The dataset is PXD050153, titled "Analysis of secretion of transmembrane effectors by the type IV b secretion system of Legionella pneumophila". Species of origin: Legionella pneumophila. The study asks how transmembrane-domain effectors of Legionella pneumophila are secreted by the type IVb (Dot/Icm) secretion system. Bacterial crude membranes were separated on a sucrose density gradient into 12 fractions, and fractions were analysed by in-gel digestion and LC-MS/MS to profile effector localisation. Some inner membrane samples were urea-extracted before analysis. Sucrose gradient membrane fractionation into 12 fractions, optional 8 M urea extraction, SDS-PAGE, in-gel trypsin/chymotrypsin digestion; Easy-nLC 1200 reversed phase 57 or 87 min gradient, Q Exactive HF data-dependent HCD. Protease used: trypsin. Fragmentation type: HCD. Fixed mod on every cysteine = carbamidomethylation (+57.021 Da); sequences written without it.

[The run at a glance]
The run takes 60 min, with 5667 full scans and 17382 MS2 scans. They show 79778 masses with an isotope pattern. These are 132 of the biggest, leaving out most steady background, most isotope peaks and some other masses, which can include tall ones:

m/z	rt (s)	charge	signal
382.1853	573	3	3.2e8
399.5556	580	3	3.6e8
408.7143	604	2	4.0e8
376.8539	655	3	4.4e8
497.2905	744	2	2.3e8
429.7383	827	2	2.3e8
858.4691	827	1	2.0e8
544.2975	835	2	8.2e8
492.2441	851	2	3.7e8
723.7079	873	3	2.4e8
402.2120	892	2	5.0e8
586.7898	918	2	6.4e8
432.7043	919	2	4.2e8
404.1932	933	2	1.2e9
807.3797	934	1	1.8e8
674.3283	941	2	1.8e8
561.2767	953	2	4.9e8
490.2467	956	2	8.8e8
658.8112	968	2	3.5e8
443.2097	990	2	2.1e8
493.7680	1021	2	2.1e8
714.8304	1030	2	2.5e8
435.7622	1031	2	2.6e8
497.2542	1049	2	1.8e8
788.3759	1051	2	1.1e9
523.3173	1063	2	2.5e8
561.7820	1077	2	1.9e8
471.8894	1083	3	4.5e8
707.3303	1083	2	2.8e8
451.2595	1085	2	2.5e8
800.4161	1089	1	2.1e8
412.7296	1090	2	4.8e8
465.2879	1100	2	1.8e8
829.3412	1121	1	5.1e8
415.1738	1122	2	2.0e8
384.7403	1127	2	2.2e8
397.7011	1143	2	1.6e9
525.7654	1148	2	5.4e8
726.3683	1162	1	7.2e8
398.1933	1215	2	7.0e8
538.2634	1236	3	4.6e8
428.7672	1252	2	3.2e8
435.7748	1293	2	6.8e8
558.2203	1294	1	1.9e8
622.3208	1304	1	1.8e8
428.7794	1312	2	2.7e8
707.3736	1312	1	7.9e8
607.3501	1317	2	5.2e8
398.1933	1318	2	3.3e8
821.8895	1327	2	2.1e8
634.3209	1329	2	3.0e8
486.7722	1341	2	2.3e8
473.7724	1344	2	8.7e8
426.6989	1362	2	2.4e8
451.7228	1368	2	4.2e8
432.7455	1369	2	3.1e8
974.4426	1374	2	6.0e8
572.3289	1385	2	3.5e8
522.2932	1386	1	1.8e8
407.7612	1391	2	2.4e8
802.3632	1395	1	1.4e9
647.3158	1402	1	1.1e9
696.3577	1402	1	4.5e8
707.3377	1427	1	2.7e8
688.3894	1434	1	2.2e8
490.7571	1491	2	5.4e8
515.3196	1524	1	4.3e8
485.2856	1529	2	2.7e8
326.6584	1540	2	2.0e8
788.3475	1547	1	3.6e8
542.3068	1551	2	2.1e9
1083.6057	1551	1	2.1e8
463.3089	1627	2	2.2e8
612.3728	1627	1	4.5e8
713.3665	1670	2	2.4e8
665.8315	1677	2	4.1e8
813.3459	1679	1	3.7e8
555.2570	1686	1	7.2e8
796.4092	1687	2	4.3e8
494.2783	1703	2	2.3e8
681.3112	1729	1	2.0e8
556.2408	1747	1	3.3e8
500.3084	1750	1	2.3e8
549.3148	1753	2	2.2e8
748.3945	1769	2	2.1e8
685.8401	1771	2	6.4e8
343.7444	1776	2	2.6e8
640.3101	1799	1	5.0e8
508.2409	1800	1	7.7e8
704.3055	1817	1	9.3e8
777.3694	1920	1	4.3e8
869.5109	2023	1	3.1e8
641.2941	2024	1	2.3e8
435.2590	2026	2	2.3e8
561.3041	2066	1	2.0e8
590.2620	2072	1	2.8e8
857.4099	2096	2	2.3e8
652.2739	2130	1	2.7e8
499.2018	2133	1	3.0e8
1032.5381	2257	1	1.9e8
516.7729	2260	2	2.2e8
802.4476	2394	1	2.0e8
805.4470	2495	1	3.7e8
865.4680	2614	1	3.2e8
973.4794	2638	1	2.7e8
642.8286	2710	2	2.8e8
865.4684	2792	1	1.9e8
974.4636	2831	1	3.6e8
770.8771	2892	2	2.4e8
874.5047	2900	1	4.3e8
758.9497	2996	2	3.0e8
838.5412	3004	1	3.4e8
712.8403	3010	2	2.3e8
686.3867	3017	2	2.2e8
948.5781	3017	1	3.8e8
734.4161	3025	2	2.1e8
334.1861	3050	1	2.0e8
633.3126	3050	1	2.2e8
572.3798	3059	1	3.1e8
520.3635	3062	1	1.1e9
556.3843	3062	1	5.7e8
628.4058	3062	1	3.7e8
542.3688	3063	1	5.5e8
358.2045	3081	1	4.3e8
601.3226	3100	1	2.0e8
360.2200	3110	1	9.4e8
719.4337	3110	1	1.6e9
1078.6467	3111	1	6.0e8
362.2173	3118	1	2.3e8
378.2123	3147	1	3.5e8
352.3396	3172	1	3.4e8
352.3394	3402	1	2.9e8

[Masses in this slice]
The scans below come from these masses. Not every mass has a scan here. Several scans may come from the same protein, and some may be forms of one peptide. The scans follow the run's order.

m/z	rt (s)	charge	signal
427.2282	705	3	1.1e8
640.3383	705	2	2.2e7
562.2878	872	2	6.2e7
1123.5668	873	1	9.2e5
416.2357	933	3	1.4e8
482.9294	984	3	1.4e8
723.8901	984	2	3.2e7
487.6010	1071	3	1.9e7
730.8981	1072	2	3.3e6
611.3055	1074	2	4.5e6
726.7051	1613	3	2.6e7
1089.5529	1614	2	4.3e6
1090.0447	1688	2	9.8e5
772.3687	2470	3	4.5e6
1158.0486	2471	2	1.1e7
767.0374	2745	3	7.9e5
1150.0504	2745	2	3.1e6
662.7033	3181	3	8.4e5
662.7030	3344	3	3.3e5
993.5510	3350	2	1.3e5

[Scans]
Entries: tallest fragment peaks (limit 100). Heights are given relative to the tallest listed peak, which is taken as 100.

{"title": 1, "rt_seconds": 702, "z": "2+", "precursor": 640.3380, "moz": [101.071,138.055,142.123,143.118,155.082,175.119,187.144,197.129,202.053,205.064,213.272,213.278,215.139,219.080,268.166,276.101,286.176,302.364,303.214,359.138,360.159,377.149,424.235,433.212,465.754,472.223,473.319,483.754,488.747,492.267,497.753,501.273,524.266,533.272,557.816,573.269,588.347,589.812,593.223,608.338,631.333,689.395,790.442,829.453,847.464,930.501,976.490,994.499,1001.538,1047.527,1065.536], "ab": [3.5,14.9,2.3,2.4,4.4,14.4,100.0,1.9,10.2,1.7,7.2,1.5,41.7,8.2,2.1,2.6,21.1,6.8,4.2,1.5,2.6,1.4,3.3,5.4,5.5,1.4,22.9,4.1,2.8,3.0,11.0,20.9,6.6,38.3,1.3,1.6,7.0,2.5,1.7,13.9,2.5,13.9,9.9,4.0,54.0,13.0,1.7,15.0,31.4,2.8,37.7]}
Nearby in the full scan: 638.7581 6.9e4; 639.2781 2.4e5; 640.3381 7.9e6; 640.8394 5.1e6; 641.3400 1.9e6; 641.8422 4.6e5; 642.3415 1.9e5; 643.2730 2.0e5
Peptide: TIAM(+15.99)GTTDGLKR
Confidence in the match: almost certain
Explained peaks: 175.12 [y1] | 303.21 [y2] | 473.32 [y4] | 588.35 [y5] | 689.40 [y6] | 790.44 [y7] | 847.46 [y8] | 424.24 [y8 2+] | 994.50 [y9] | 497.75 [y9 2+] | 1065.54 [y10] | 533.27 [y10 2+] | 589.81 [y11 2+] | 215.14 [b2] | 286.18 [b3] | 433.21 [b4] | 829.45 [y8-H2O] | 930.50 [y9-CH4SO] | 976.49 [y9-H2O] | 465.75 [y9-CH4SO 2+] | 488.75 [y9-H2O 2+] | 1001.54 [y10-CH4SO] | 1047.53 [y10-H2O] | 501.27 [y10-CH4SO 2+] | 524.27 [y10-H2O 2+] | 557.82 [y11-CH4SO 2+] | 197.13 [b2-H2O] | 268.17 [b3-H2O] | 472.22 [b5-H2O] | 573.27 [b6-H2O] | 187.14 [a2] | 608.34 [precursor-CH4SO 2+] | 631.33 [precursor-H2O 2+] | 205.06 [internal M(+15.99)G] | 219.08 [internal AM(+15.99)] | 276.10 [internal AM(+15.99)G] | 377.15 [internal AM(+15.99)GT]

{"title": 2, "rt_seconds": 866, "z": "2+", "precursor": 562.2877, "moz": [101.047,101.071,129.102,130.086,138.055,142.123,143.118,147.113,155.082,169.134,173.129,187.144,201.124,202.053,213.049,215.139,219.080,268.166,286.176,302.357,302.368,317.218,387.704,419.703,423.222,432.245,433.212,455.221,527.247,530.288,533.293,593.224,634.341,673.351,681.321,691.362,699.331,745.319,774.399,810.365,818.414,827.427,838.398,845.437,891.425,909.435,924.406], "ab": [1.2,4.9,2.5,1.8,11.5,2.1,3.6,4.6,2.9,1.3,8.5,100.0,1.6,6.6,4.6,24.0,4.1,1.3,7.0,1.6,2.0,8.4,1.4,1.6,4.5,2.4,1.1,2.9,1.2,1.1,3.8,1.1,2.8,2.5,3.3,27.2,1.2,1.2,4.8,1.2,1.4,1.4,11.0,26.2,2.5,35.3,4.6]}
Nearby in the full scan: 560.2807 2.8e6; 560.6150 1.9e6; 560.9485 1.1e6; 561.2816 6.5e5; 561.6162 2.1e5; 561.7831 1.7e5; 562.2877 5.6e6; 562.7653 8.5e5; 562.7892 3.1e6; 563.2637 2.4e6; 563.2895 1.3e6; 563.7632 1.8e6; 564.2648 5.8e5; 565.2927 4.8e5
Compared with scan 1, the neutral mass is about 156.10 Da lighter. The peaks in common include that scan's b2, b3 and b4. Shifted by that mass: that scan's y2 to 147.11 (y1 here), y4 to 317.22 (y3 here), y5 to 432.25 (y4 here), y6 to 533.29 (y5 here), y7 to 634.34 (y6 here).
Peptide: TIAM(+15.99)GTTDGLK
Confidence in the match: almost certain
Explained peaks: 147.11 [y1] | 317.22 [y3] | 432.25 [y4] | 533.29 [y5] | 634.34 [y6] | 691.36 [y7] | 838.40 [y8] | 419.70 [y8 2+] | 909.44 [y9] | 455.22 [y9 2+] | 215.14 [b2] | 286.18 [b3] | 433.21 [b4] | 129.10 [y1-H2O] | 130.09 [y1-NH3] | 673.35 [y7-H2O] | 774.40 [y8-CH4SO] | 387.70 [y8-CH4SO 2+] | 845.44 [y9-CH4SO] | 891.43 [y9-H2O] | 423.22 [y9-CH4SO 2+] | 268.17 [b3-H2O] | 187.14 [a2] | 530.29 [precursor-CH4SO 2+] | 219.08 [internal AM(+15.99)]

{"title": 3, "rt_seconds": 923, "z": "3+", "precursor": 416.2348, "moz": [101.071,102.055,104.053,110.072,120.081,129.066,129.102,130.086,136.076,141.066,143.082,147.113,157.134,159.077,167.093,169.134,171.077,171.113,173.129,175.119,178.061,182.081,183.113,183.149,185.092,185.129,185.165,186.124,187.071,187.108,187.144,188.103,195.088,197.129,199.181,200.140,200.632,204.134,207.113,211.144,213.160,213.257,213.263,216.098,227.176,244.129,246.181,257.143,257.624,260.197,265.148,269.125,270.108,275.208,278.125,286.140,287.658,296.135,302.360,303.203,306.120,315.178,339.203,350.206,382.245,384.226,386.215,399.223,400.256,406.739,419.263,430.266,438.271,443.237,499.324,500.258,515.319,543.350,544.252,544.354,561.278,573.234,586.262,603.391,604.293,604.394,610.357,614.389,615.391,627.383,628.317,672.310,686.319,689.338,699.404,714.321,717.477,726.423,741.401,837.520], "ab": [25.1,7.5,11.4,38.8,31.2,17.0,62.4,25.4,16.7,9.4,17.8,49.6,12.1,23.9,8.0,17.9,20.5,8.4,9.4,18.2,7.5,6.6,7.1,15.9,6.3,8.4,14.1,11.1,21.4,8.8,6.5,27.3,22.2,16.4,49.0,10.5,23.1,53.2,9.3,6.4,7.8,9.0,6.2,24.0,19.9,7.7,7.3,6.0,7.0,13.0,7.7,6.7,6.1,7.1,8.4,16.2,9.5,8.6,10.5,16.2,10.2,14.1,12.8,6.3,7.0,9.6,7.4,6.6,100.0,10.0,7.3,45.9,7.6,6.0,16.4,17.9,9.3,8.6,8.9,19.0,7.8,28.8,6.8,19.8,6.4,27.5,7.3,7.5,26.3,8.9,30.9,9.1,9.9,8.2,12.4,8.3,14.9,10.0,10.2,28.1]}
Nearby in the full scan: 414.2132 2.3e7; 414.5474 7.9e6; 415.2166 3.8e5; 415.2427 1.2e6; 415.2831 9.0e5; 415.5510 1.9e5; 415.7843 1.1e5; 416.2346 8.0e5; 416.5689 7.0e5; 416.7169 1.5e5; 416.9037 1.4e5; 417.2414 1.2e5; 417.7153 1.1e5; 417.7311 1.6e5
Peptide: NTGHPIQVPVGK
Confidence in the match: almost certain
Explained peaks: 147.11 [y1] | 204.13 [y2] | 303.20 [y3] | 400.26 [y4] | 200.63 [y4 2+] | 499.32 [y5] | 627.38 [y6] | 837.52 [y8] | 419.26 [y8 2+] | 216.10 [b2] | 129.10 [y1-H2O] | 130.09 [y1-NH3] | 186.12 [y2-H2O] | 187.11 [y2-NH3] | 382.25 [y4-H2O] | 610.36 [y6-NH3] | 188.10 [a2] | 278.13 [internal TGH-H2O] | 296.14 [internal TGH] | 339.20 [internal PIQ] | 438.27 [internal PIQV] | 101.07 [immonium Q] | 110.07 [immonium H]

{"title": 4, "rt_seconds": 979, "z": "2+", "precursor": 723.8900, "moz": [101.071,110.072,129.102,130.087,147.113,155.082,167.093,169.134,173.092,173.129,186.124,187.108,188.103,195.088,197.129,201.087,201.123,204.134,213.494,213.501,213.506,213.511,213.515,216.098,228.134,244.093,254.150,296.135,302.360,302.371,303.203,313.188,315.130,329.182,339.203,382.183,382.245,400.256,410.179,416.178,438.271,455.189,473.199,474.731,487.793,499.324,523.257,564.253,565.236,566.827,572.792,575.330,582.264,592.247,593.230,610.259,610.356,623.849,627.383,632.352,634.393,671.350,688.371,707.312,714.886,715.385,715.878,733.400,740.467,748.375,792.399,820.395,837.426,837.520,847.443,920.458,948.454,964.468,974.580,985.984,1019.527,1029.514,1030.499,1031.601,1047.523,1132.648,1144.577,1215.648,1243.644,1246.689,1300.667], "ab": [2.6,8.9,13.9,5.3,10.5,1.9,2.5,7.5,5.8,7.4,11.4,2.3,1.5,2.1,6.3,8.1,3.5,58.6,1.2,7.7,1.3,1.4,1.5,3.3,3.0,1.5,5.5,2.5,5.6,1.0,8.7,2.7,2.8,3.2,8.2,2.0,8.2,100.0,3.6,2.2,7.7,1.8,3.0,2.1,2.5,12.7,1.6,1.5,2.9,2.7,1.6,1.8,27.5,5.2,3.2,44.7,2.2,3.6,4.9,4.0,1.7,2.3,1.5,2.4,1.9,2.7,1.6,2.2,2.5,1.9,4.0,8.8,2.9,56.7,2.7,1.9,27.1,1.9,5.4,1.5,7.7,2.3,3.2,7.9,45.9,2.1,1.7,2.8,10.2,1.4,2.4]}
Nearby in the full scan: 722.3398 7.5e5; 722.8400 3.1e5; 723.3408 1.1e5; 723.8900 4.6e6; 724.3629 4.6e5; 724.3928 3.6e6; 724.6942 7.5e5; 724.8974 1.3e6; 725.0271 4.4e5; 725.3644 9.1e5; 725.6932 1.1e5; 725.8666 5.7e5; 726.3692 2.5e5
Against scan 3, this peptide measures about 200.08 Da heavier. The peaks in common include scan 3's y1, y2, y3, y4, y5, y6 and y8. Shifted by that mass: scan 3's b2 to 416.18 (b4 here).
Peptide: AENTGHPIQVPVGK
Confidence in the match: almost certain
Explained peaks: 147.11 [y1] | 204.13 [y2] | 303.20 [y3] | 400.26 [y4] | 499.32 [y5] | 627.38 [y6] | 740.47 [y7] | 837.52 [y8] | 974.58 [y9] | 487.79 [y9 2+] | 1031.60 [y10] | 1132.65 [y11] | 566.83 [y11 2+] | 1246.69 [y12] | 623.85 [y12 2+] | 688.37 [y13 2+] | 201.09 [b2] | 315.13 [b3] | 416.18 [b4] | 473.20 [b5] | 610.26 [b6] | 707.31 [b7] | 820.40 [b8] | 948.45 [b9] | 474.73 [b9 2+] | 1047.52 [b10] | 1144.58 [b11] | 572.79 [b11 2+] | 1243.64 [b12] | 1300.67 [b13] | 129.10 [y1-H2O] | 130.09 [y1-NH3] | 186.12 [y2-H2O] | 187.11 [y2-NH3] | 382.25 [y4-H2O] | 610.36 [y6-NH3] | 455.19 [b5-H2O] | 592.25 [b6-H2O] | 593.23 [b6-NH3] | 1029.51 [b10-H2O] | 1030.50 [b10-NH3] | 173.09 [a2] | 582.26 [a6] | 792.40 [a8] | 920.46 [a9] | 1019.53 [a10] | 1215.65 [a12] | 714.89 [precursor-H2O 2+] | 167.09 [internal GH-CO] | 169.13 [internal VP-CO] | 188.10 [internal NT-CO] | 195.09 [internal GH] | 197.13 [internal VP] | 216.10 [internal NT] | 228.13 [internal QV] | 244.09 [internal EN] | 254.15 [internal PVG] | 296.14 [internal TGH] | 339.20 [internal PIQ] | 410.18 [internal NTGH] | 438.27 [internal PIQV] | 634.39 [internal PIQVPV] | 101.07 [immonium Q] | 110.07 [immonium H] | 715.39 [precursor-H2O 2+ isotope]

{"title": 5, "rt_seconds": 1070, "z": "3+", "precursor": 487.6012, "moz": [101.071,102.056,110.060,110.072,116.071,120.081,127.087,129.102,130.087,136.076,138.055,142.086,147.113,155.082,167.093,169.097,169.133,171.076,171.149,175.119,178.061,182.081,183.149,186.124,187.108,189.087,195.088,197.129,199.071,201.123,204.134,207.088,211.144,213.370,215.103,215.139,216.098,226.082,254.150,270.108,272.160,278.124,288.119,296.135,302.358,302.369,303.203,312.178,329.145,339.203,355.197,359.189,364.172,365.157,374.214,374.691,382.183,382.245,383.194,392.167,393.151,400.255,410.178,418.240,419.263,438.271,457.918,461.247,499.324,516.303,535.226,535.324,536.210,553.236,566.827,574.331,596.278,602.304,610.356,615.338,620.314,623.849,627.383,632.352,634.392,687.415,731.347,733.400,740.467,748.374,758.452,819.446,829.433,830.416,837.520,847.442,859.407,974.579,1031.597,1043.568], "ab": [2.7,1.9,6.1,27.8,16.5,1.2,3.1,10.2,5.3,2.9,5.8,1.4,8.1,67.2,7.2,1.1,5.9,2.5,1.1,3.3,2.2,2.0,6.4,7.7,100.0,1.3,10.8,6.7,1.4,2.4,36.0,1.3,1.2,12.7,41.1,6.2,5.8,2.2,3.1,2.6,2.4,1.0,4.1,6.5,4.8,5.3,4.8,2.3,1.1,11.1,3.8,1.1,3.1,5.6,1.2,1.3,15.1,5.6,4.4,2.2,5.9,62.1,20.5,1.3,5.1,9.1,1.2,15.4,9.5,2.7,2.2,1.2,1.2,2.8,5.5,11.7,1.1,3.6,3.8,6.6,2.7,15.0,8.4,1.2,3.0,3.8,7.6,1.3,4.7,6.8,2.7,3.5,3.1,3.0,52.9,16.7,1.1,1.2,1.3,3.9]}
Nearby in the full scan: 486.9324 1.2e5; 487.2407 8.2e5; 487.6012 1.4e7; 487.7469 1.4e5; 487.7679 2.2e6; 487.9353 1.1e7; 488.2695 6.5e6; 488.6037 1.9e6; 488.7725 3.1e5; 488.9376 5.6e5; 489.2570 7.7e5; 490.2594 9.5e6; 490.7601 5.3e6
Compared with scan 4, the neutral mass is about 14.02 Da heavier. Recurring here: scan 4's y5, y6, y7, y8, y9, y10, y11 2+ and y12 2+. Moved by the same mass: that scan's b2 to 215.10, b3 to 329.15.
Peptide: AE(+14.02)NTGHPIQVPVGK
Confidence in the match: highly likely
Explained peaks: 147.11 [y1] | 204.13 [y2] | 303.20 [y3] | 400.26 [y4] | 499.32 [y5] | 627.38 [y6] | 740.47 [y7] | 837.52 [y8] | 419.26 [y8 2+] | 974.58 [y9] | 1031.60 [y10] | 516.30 [y10 2+] | 566.83 [y11 2+] | 623.85 [y12 2+] | 215.10 [b2] | 329.15 [b3] | 129.10 [y1-H2O] | 130.09 [y1-NH3] | 186.12 [y2-H2O] | 382.25 [y4-H2O] | 610.36 [y6-NH3] | 615.34 [y12-NH3 2+] | 187.11 [a2] | 167.09 [internal GH-CO] | 169.13 [internal VP-CO] | 183.15 [internal PI-CO] | 195.09 [internal GH] | 197.13 [internal VP] | 211.14 [internal PI] | 216.10 [internal NT] | 254.15 [internal PVG] | 278.12 [internal TGH-H2O] | 296.14 [internal TGH] | 339.20 [internal PIQ] | 410.18 [internal NTGH] | 438.27 [internal PIQV] | 535.32 [internal PIQVP] | 634.39 [internal PIQVPV] | 101.07 [immonium Q] | 110.07 [immonium H]

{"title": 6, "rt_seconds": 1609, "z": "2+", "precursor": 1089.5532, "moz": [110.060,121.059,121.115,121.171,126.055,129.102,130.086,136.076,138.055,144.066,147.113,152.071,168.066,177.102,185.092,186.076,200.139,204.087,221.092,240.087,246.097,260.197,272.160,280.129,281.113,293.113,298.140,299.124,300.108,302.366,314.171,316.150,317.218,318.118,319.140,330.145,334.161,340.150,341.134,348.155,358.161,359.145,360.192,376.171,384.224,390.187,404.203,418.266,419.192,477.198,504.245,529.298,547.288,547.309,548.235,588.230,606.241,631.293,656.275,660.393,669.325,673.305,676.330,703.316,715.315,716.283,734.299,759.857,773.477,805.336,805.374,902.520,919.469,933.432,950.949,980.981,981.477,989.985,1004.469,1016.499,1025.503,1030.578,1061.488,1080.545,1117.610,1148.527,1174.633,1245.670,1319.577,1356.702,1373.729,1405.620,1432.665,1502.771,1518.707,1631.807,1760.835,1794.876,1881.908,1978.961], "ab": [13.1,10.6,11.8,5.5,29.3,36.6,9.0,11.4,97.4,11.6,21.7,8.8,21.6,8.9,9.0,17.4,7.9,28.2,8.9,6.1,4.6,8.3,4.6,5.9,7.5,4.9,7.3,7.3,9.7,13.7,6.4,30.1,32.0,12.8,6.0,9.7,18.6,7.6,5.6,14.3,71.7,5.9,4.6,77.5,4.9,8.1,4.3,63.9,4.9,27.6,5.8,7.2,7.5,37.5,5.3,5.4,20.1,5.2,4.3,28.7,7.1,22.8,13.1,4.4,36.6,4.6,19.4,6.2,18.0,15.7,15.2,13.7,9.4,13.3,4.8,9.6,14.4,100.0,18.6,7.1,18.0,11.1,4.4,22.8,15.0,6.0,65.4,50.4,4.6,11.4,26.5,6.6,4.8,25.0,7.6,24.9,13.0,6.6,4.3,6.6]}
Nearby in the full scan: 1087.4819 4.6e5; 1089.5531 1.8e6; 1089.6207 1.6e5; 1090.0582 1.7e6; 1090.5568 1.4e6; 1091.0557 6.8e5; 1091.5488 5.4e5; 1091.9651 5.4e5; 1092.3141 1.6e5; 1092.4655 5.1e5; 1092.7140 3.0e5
Peptide: KAPSYEEQAGSQELLETGIK
Confidence in the match: almost certain
Explained peaks: 147.11 [y1] | 260.20 [y2] | 317.22 [y3] | 418.27 [y4] | 547.31 [y5] | 660.39 [y6] | 773.48 [y7] | 902.52 [y8] | 1030.58 [y9] | 1117.61 [y10] | 1174.63 [y11] | 1245.67 [y12] | 1373.73 [y13] | 1502.77 [y14] | 1794.88 [y16] | 1881.91 [y17] | 1978.96 [y18] | 989.99 [y18 2+] | 1025.50 [y19 2+] | 200.14 [b2] | 384.22 [b4] | 547.29 [b5] | 676.33 [b6] | 805.37 [b7] | 933.43 [b8] | 1004.47 [b9] | 1061.49 [b10] | 1148.53 [b11] | 1405.62 [b13] | 703.32 [b13 2+] | 1518.71 [b14] | 759.86 [b14 2+] | 1760.84 [b16] | 1016.50 [b19 2+] | 129.10 [y1-H2O] | 130.09 [y1-NH3] | 529.30 [y5-H2O] | 1356.70 [y13-NH3] | 980.98 [y18-H2O 2+] | 981.48 [y18-NH3 2+] | 950.95 [b18-H2O 2+] | 1080.55 [precursor-H2O 2+] | 185.09 [internal PS] | 272.16 [internal TGI] | 293.11 [internal YE] | 330.15 [internal PSY-H2O] | 348.16 [internal PSY] | 419.19 [internal APSY] | 477.20 [internal PSYE] | 606.24 [internal PSYEE] | 734.30 [internal PSYEEQ] | 136.08 [immonium Y]

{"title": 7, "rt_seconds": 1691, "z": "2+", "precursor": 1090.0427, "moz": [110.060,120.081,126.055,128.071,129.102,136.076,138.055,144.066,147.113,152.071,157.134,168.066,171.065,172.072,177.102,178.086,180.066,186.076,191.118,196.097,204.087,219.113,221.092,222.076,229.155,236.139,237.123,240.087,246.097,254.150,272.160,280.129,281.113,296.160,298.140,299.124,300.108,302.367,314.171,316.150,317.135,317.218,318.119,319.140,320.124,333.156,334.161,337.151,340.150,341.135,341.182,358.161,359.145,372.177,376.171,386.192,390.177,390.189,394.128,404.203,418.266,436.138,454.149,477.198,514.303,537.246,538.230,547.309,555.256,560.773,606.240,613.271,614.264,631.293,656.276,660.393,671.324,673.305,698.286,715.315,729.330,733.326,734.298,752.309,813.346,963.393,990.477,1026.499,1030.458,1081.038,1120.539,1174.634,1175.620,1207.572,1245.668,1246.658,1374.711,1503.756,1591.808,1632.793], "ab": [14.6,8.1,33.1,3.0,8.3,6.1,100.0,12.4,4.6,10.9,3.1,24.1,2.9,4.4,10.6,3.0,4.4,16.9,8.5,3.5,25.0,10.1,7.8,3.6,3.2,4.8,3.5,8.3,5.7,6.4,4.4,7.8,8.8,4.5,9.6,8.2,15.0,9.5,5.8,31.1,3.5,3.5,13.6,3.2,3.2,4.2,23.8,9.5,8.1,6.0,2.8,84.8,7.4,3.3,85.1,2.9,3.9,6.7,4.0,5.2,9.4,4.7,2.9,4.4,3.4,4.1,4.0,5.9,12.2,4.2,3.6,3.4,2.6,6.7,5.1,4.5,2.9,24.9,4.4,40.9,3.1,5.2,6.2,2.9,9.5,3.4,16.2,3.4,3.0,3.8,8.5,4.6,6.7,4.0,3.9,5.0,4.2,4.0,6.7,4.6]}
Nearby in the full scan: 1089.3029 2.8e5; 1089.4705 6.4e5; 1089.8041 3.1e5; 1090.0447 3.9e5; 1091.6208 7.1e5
Peptide: KAPSYEEQAGSQ(+0.98)ELLETGIK
Confidence in the match: about even
Competing matches: KAPSYEEQ(+0.98)AGSQELLETGIK, less likely
Too few site-determining ions to place the modification firmly.
Explained peaks (top candidate): 147.11 [y1] | 317.22 [y3] | 418.27 [y4] | 547.31 [y5] | 660.39 [y6] | 1175.62 [y11] | 1246.66 [y12] | 1374.71 [y13] | 1503.76 [y14] | 990.48 [y18 2+] | 129.10 [y1-H2O] | 1081.04 [precursor-H2O 2+] | 136.08 [immonium Y]

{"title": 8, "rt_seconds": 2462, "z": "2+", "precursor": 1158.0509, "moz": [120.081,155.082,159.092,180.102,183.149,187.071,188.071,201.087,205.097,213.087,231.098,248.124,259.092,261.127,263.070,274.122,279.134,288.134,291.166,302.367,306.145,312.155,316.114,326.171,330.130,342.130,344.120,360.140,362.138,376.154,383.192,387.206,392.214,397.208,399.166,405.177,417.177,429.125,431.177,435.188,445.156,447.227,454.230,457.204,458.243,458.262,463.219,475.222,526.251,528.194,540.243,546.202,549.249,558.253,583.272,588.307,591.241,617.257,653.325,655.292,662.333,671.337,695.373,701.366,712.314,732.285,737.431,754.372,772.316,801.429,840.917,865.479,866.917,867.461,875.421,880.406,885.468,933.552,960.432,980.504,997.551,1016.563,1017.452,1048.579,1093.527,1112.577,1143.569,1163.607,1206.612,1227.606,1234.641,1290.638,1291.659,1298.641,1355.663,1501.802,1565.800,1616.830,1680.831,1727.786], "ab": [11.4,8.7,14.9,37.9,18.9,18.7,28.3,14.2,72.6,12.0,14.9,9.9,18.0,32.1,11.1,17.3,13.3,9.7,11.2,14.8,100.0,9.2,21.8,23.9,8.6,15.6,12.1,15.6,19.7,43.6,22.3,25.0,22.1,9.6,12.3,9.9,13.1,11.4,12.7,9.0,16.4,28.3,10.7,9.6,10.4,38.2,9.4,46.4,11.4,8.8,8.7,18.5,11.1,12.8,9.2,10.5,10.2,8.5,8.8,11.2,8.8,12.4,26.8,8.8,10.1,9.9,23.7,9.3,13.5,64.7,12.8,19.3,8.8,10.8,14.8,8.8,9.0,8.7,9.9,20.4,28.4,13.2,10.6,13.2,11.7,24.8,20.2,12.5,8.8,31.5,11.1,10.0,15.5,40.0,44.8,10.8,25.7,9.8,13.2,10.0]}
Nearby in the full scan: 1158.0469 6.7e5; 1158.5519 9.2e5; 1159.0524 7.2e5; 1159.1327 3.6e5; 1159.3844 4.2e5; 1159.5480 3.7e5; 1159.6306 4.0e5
Peptide: IM(+15.99)DVLGRPVDDAGPIDAEETW
Confidence in the match: almost certain
Explained peaks: 205.10 [y1] | 306.15 [y2] | 435.19 [y3] | 960.43 [y8] | 1017.45 [y9] | 1727.79 [y16] | 261.13 [b2] | 376.15 [b3] | 475.22 [b4] | 588.31 [b5] | 801.43 [b7] | 997.55 [b9] | 1112.58 [b10] | 1227.61 [b11] | 1298.64 [b12] | 1355.66 [b13] | 1565.80 [b15] | 1680.83 [b16] | 840.92 [b16 2+] | 288.13 [y2-H2O] | 417.18 [y3-H2O] | 617.26 [y5-H2O] | 732.29 [y6-H2O] | 312.16 [b3-CH4SO] | 737.43 [b7-CH4SO] | 933.55 [b9-CH4SO] | 1048.58 [b10-CH4SO] | 1163.61 [b11-CH4SO] | 1234.64 [b12-CH4SO] | 1291.66 [b13-CH4SO] | 1501.80 [b15-CH4SO] | 1616.83 [b16-CH4SO] | 447.23 [a4] | 155.08 [internal GP] | 187.07 [internal DA] | 201.09 [internal AE] | 213.09 [internal ET-H2O] | 231.10 [internal ET] | 259.09 [internal EE] | 263.07 [internal M(+15.99)D] | 316.11 [internal DAE] | 326.17 [internal PID] | 330.13 [internal VDD] | 342.13 [internal EET-H2O] | 360.14 [internal EET] | 362.14 [internal M(+15.99)DV] | 383.19 [internal GPID] | 397.21 [internal PIDA] | 431.18 [internal AEET] | 445.16 [internal DAEE] | 526.25 [internal PIDAE] | 655.29 [internal PIDAEE] | 159.09 [immonium W]

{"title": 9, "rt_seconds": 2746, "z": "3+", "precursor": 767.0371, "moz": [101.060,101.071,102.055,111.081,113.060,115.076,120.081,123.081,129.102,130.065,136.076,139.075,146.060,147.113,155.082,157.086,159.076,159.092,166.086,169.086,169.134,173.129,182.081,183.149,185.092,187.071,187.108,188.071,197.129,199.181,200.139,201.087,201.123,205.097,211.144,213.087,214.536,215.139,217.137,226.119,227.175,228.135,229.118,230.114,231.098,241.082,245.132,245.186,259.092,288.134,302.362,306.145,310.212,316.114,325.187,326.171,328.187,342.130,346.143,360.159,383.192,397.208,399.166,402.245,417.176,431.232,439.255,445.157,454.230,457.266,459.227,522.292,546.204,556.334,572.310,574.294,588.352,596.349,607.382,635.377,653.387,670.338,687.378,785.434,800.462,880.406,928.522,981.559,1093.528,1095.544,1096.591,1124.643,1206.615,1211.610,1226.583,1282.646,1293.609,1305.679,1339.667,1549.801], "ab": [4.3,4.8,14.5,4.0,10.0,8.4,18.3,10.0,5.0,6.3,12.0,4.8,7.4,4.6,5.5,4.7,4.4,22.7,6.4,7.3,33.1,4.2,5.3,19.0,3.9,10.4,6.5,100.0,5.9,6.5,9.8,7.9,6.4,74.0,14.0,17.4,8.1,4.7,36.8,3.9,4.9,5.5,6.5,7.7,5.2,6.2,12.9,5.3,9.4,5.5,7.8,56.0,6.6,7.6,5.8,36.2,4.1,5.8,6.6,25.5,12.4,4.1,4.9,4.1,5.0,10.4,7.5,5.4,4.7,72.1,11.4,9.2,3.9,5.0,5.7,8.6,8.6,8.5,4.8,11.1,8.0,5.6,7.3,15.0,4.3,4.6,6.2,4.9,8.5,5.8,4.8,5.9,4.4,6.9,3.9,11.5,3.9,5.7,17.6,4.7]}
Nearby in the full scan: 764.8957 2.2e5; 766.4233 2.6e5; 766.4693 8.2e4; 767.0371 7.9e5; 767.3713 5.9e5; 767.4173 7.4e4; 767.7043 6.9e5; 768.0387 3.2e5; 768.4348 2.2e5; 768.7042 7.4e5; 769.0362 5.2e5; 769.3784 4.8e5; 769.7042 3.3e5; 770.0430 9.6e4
Against scan 8, this peptide measures about 16.00 Da lighter. The peaks in common include that scan's y1 and y2. Shifted by that mass: scan 8's b2 to 245.13, b3 to 360.16, b4 to 459.23, b5 to 572.31, b7 to 785.43.
Peptide: IMDVLGRPVDDAGPIDAEETW
Confidence in the match: almost certain
Explained peaks: 205.10 [y1] | 306.15 [y2] | 245.13 [b2] | 360.16 [b3] | 459.23 [b4] | 572.31 [b5] | 785.43 [b7] | 981.56 [b9] | 1096.59 [b10] | 1211.61 [b11] | 1282.65 [b12] | 1339.67 [b13] | 670.34 [b13 2+] | 1549.80 [b15] | 288.13 [y2-H2O] | 417.18 [y3-H2O] | 217.14 [a2] | 431.23 [a4] | 226.12 [internal AGP] | 316.11 [internal DAE] | 326.17 [internal PID] | 328.19 [internal DVL] | 346.14 [internal MDV] | 383.19 [internal GPID] | 397.21 [internal PIDA] | 445.16 [internal DAEE] | 102.06 [immonium E] | 159.09 [immonium W]

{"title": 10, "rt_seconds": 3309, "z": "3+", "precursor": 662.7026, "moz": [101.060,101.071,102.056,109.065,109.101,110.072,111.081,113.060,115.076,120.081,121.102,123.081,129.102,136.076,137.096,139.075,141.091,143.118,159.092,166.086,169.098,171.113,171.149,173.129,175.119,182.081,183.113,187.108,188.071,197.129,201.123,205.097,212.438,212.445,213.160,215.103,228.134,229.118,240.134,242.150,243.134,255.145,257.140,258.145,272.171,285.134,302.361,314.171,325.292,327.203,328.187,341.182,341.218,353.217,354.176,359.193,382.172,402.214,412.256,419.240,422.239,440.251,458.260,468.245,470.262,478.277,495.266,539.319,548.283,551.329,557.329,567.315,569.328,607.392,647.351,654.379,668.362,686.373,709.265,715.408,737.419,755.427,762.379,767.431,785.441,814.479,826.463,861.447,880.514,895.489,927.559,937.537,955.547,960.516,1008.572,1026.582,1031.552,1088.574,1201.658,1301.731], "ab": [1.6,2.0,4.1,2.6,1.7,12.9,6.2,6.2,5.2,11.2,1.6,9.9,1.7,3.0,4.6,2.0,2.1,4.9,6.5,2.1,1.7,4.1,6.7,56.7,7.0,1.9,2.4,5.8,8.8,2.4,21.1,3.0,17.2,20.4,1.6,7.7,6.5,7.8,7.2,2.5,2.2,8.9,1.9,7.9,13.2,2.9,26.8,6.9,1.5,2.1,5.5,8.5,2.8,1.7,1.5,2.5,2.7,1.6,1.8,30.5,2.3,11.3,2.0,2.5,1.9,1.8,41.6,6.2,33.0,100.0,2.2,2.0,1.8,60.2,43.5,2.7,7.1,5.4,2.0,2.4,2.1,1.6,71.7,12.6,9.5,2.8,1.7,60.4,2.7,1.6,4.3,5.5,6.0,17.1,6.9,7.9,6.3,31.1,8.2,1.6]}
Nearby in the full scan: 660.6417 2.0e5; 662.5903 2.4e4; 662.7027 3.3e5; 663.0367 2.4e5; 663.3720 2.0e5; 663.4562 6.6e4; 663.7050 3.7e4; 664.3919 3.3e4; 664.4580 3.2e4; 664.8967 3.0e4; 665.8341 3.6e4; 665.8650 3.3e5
Peptide: SLGTVVEVIGAVVDVEFPR
Confidence in the match: almost certain
Explained peaks: 175.12 [y1] | 272.17 [y2] | 419.24 [y3] | 548.28 [y4] | 647.35 [y5] | 762.38 [y6] | 861.45 [y7] | 960.52 [y8] | 1031.55 [y9] | 1088.57 [y10] | 1201.66 [y11] | 201.12 [b2] | 258.15 [b3] | 359.19 [b4] | 458.26 [b5] | 557.33 [b6] | 686.37 [b7] | 785.44 [b8] | 955.55 [b10] | 1026.58 [b11] | 255.15 [y2-NH3] | 402.21 [y3-NH3] | 183.11 [b2-H2O] | 240.13 [b3-H2O] | 341.18 [b4-H2O] | 440.25 [b5-H2O] | 539.32 [b6-H2O] | 668.36 [b7-H2O] | 767.43 [b8-H2O] | 880.51 [b9-H2O] | 937.54 [b10-H2O] | 1008.57 [b11-H2O] | 173.13 [a2] | 143.12 [internal LG-CO] | 171.11 [internal LG] | 187.11 [internal VD-CO] | 213.16 [internal VI] | 215.10 [internal VD] | 228.13 [internal GAV] | 229.12 [internal VE] | 242.15 [internal IGA] | 314.17 [internal VVD] | 327.20 [internal GAVV] | 328.19 [internal VVE] | 341.22 [internal VIGA] | 102.06 [immonium E] | 120.08 [immonium F]

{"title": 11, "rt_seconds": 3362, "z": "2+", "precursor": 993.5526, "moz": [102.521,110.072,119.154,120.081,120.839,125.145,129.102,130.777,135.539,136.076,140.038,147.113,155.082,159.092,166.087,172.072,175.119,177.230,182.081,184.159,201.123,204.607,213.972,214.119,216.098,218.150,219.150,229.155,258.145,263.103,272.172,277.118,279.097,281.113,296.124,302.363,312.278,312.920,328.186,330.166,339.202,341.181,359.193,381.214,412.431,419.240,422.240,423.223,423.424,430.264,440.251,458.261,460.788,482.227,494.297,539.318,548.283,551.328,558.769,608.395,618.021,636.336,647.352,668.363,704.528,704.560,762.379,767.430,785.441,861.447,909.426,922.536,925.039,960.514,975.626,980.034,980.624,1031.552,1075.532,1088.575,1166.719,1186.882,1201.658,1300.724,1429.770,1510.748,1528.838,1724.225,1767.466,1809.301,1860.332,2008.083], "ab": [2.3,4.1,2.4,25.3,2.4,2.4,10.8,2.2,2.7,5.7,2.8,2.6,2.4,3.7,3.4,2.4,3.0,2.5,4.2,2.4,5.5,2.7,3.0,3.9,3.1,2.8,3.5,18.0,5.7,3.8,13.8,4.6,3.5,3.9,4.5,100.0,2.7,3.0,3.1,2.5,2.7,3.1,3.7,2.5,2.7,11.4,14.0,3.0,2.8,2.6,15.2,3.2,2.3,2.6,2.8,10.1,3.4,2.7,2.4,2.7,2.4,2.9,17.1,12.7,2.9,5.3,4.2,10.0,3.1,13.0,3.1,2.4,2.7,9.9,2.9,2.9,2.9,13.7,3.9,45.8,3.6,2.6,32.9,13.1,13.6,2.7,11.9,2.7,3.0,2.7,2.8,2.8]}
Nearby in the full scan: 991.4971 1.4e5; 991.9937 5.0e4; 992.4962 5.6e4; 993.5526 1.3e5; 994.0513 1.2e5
The same neutral mass as scan 10, at another charge. The peaks in common include that scan's y4, y5, y6, y7, y8, y9, y10 and y11.
Peptide: SLGTVVEVIGAVVDVEFPR
Confidence in the match: almost certain
Explained peaks: 175.12 [y1] | 272.17 [y2] | 419.24 [y3] | 548.28 [y4] | 647.35 [y5] | 762.38 [y6] | 861.45 [y7] | 960.51 [y8] | 1031.55 [y9] | 1088.58 [y10] | 1201.66 [y11] | 1300.72 [y12] | 1429.77 [y13] | 1528.84 [y14] | 201.12 [b2] | 258.15 [b3] | 359.19 [b4] | 458.26 [b5] | 785.44 [b8] | 341.18 [b4-H2O] | 440.25 [b5-H2O] | 539.32 [b6-H2O] | 668.36 [b7-H2O] | 767.43 [b8-H2O] | 430.26 [a5] | 277.12 [internal EF] | 328.19 [internal VVE] | 120.08 [immonium F]

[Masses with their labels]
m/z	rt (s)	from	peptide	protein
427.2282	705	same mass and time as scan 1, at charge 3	TIAM(+15.99)GTTDGLKR	atpD
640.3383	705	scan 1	TIAM(+15.99)GTTDGLKR	atpD
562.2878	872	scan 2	TIAM(+15.99)GTTDGLK	atpD
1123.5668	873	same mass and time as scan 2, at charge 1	TIAM(+15.99)GTTDGLK	atpD
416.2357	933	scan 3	NTGHPIQVPVGK	atpD
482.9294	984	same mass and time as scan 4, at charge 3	AENTGHPIQVPVGK	atpD
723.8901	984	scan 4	AENTGHPIQVPVGK	atpD
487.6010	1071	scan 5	AE(+14.02)NTGHPIQVPVGK	atpD
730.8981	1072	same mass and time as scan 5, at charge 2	AE(+14.02)NTGHPIQVPVGK	atpD
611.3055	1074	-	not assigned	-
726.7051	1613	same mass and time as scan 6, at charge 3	KAPSYEEQAGSQELLETGIK	atpD
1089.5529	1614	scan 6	KAPSYEEQAGSQELLETGIK	atpD
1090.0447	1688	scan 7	KAPSYEEQAGSQ(+0.98)ELLETGIK (site uncertain)	atpD
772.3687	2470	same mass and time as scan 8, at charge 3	IM(+15.99)DVLGRPVDDAGPIDAEETW	atpD
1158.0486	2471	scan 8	IM(+15.99)DVLGRPVDDAGPIDAEETW	atpD
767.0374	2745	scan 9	IMDVLGRPVDDAGPIDAEETW	atpD
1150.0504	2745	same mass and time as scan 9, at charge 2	IMDVLGRPVDDAGPIDAEETW	atpD
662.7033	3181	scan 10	SLGTVVEVIGAVVDVEFPR	atpD
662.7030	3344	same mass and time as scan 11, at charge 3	SLGTVVEVIGAVVDVEFPR	atpD
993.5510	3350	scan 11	SLGTVVEVIGAVVDVEFPR	atpD

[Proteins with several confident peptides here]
- Scans 1, 2, 3, 4, 5, 6, 7, 8, 9, 10 and 11: 7 peptides of ATP synthase subunit beta (atpD, Q5ZRA1). These scans cover residues 2-20, 52-63, 67-80, 86-106 and 111-130 of its 458 residues.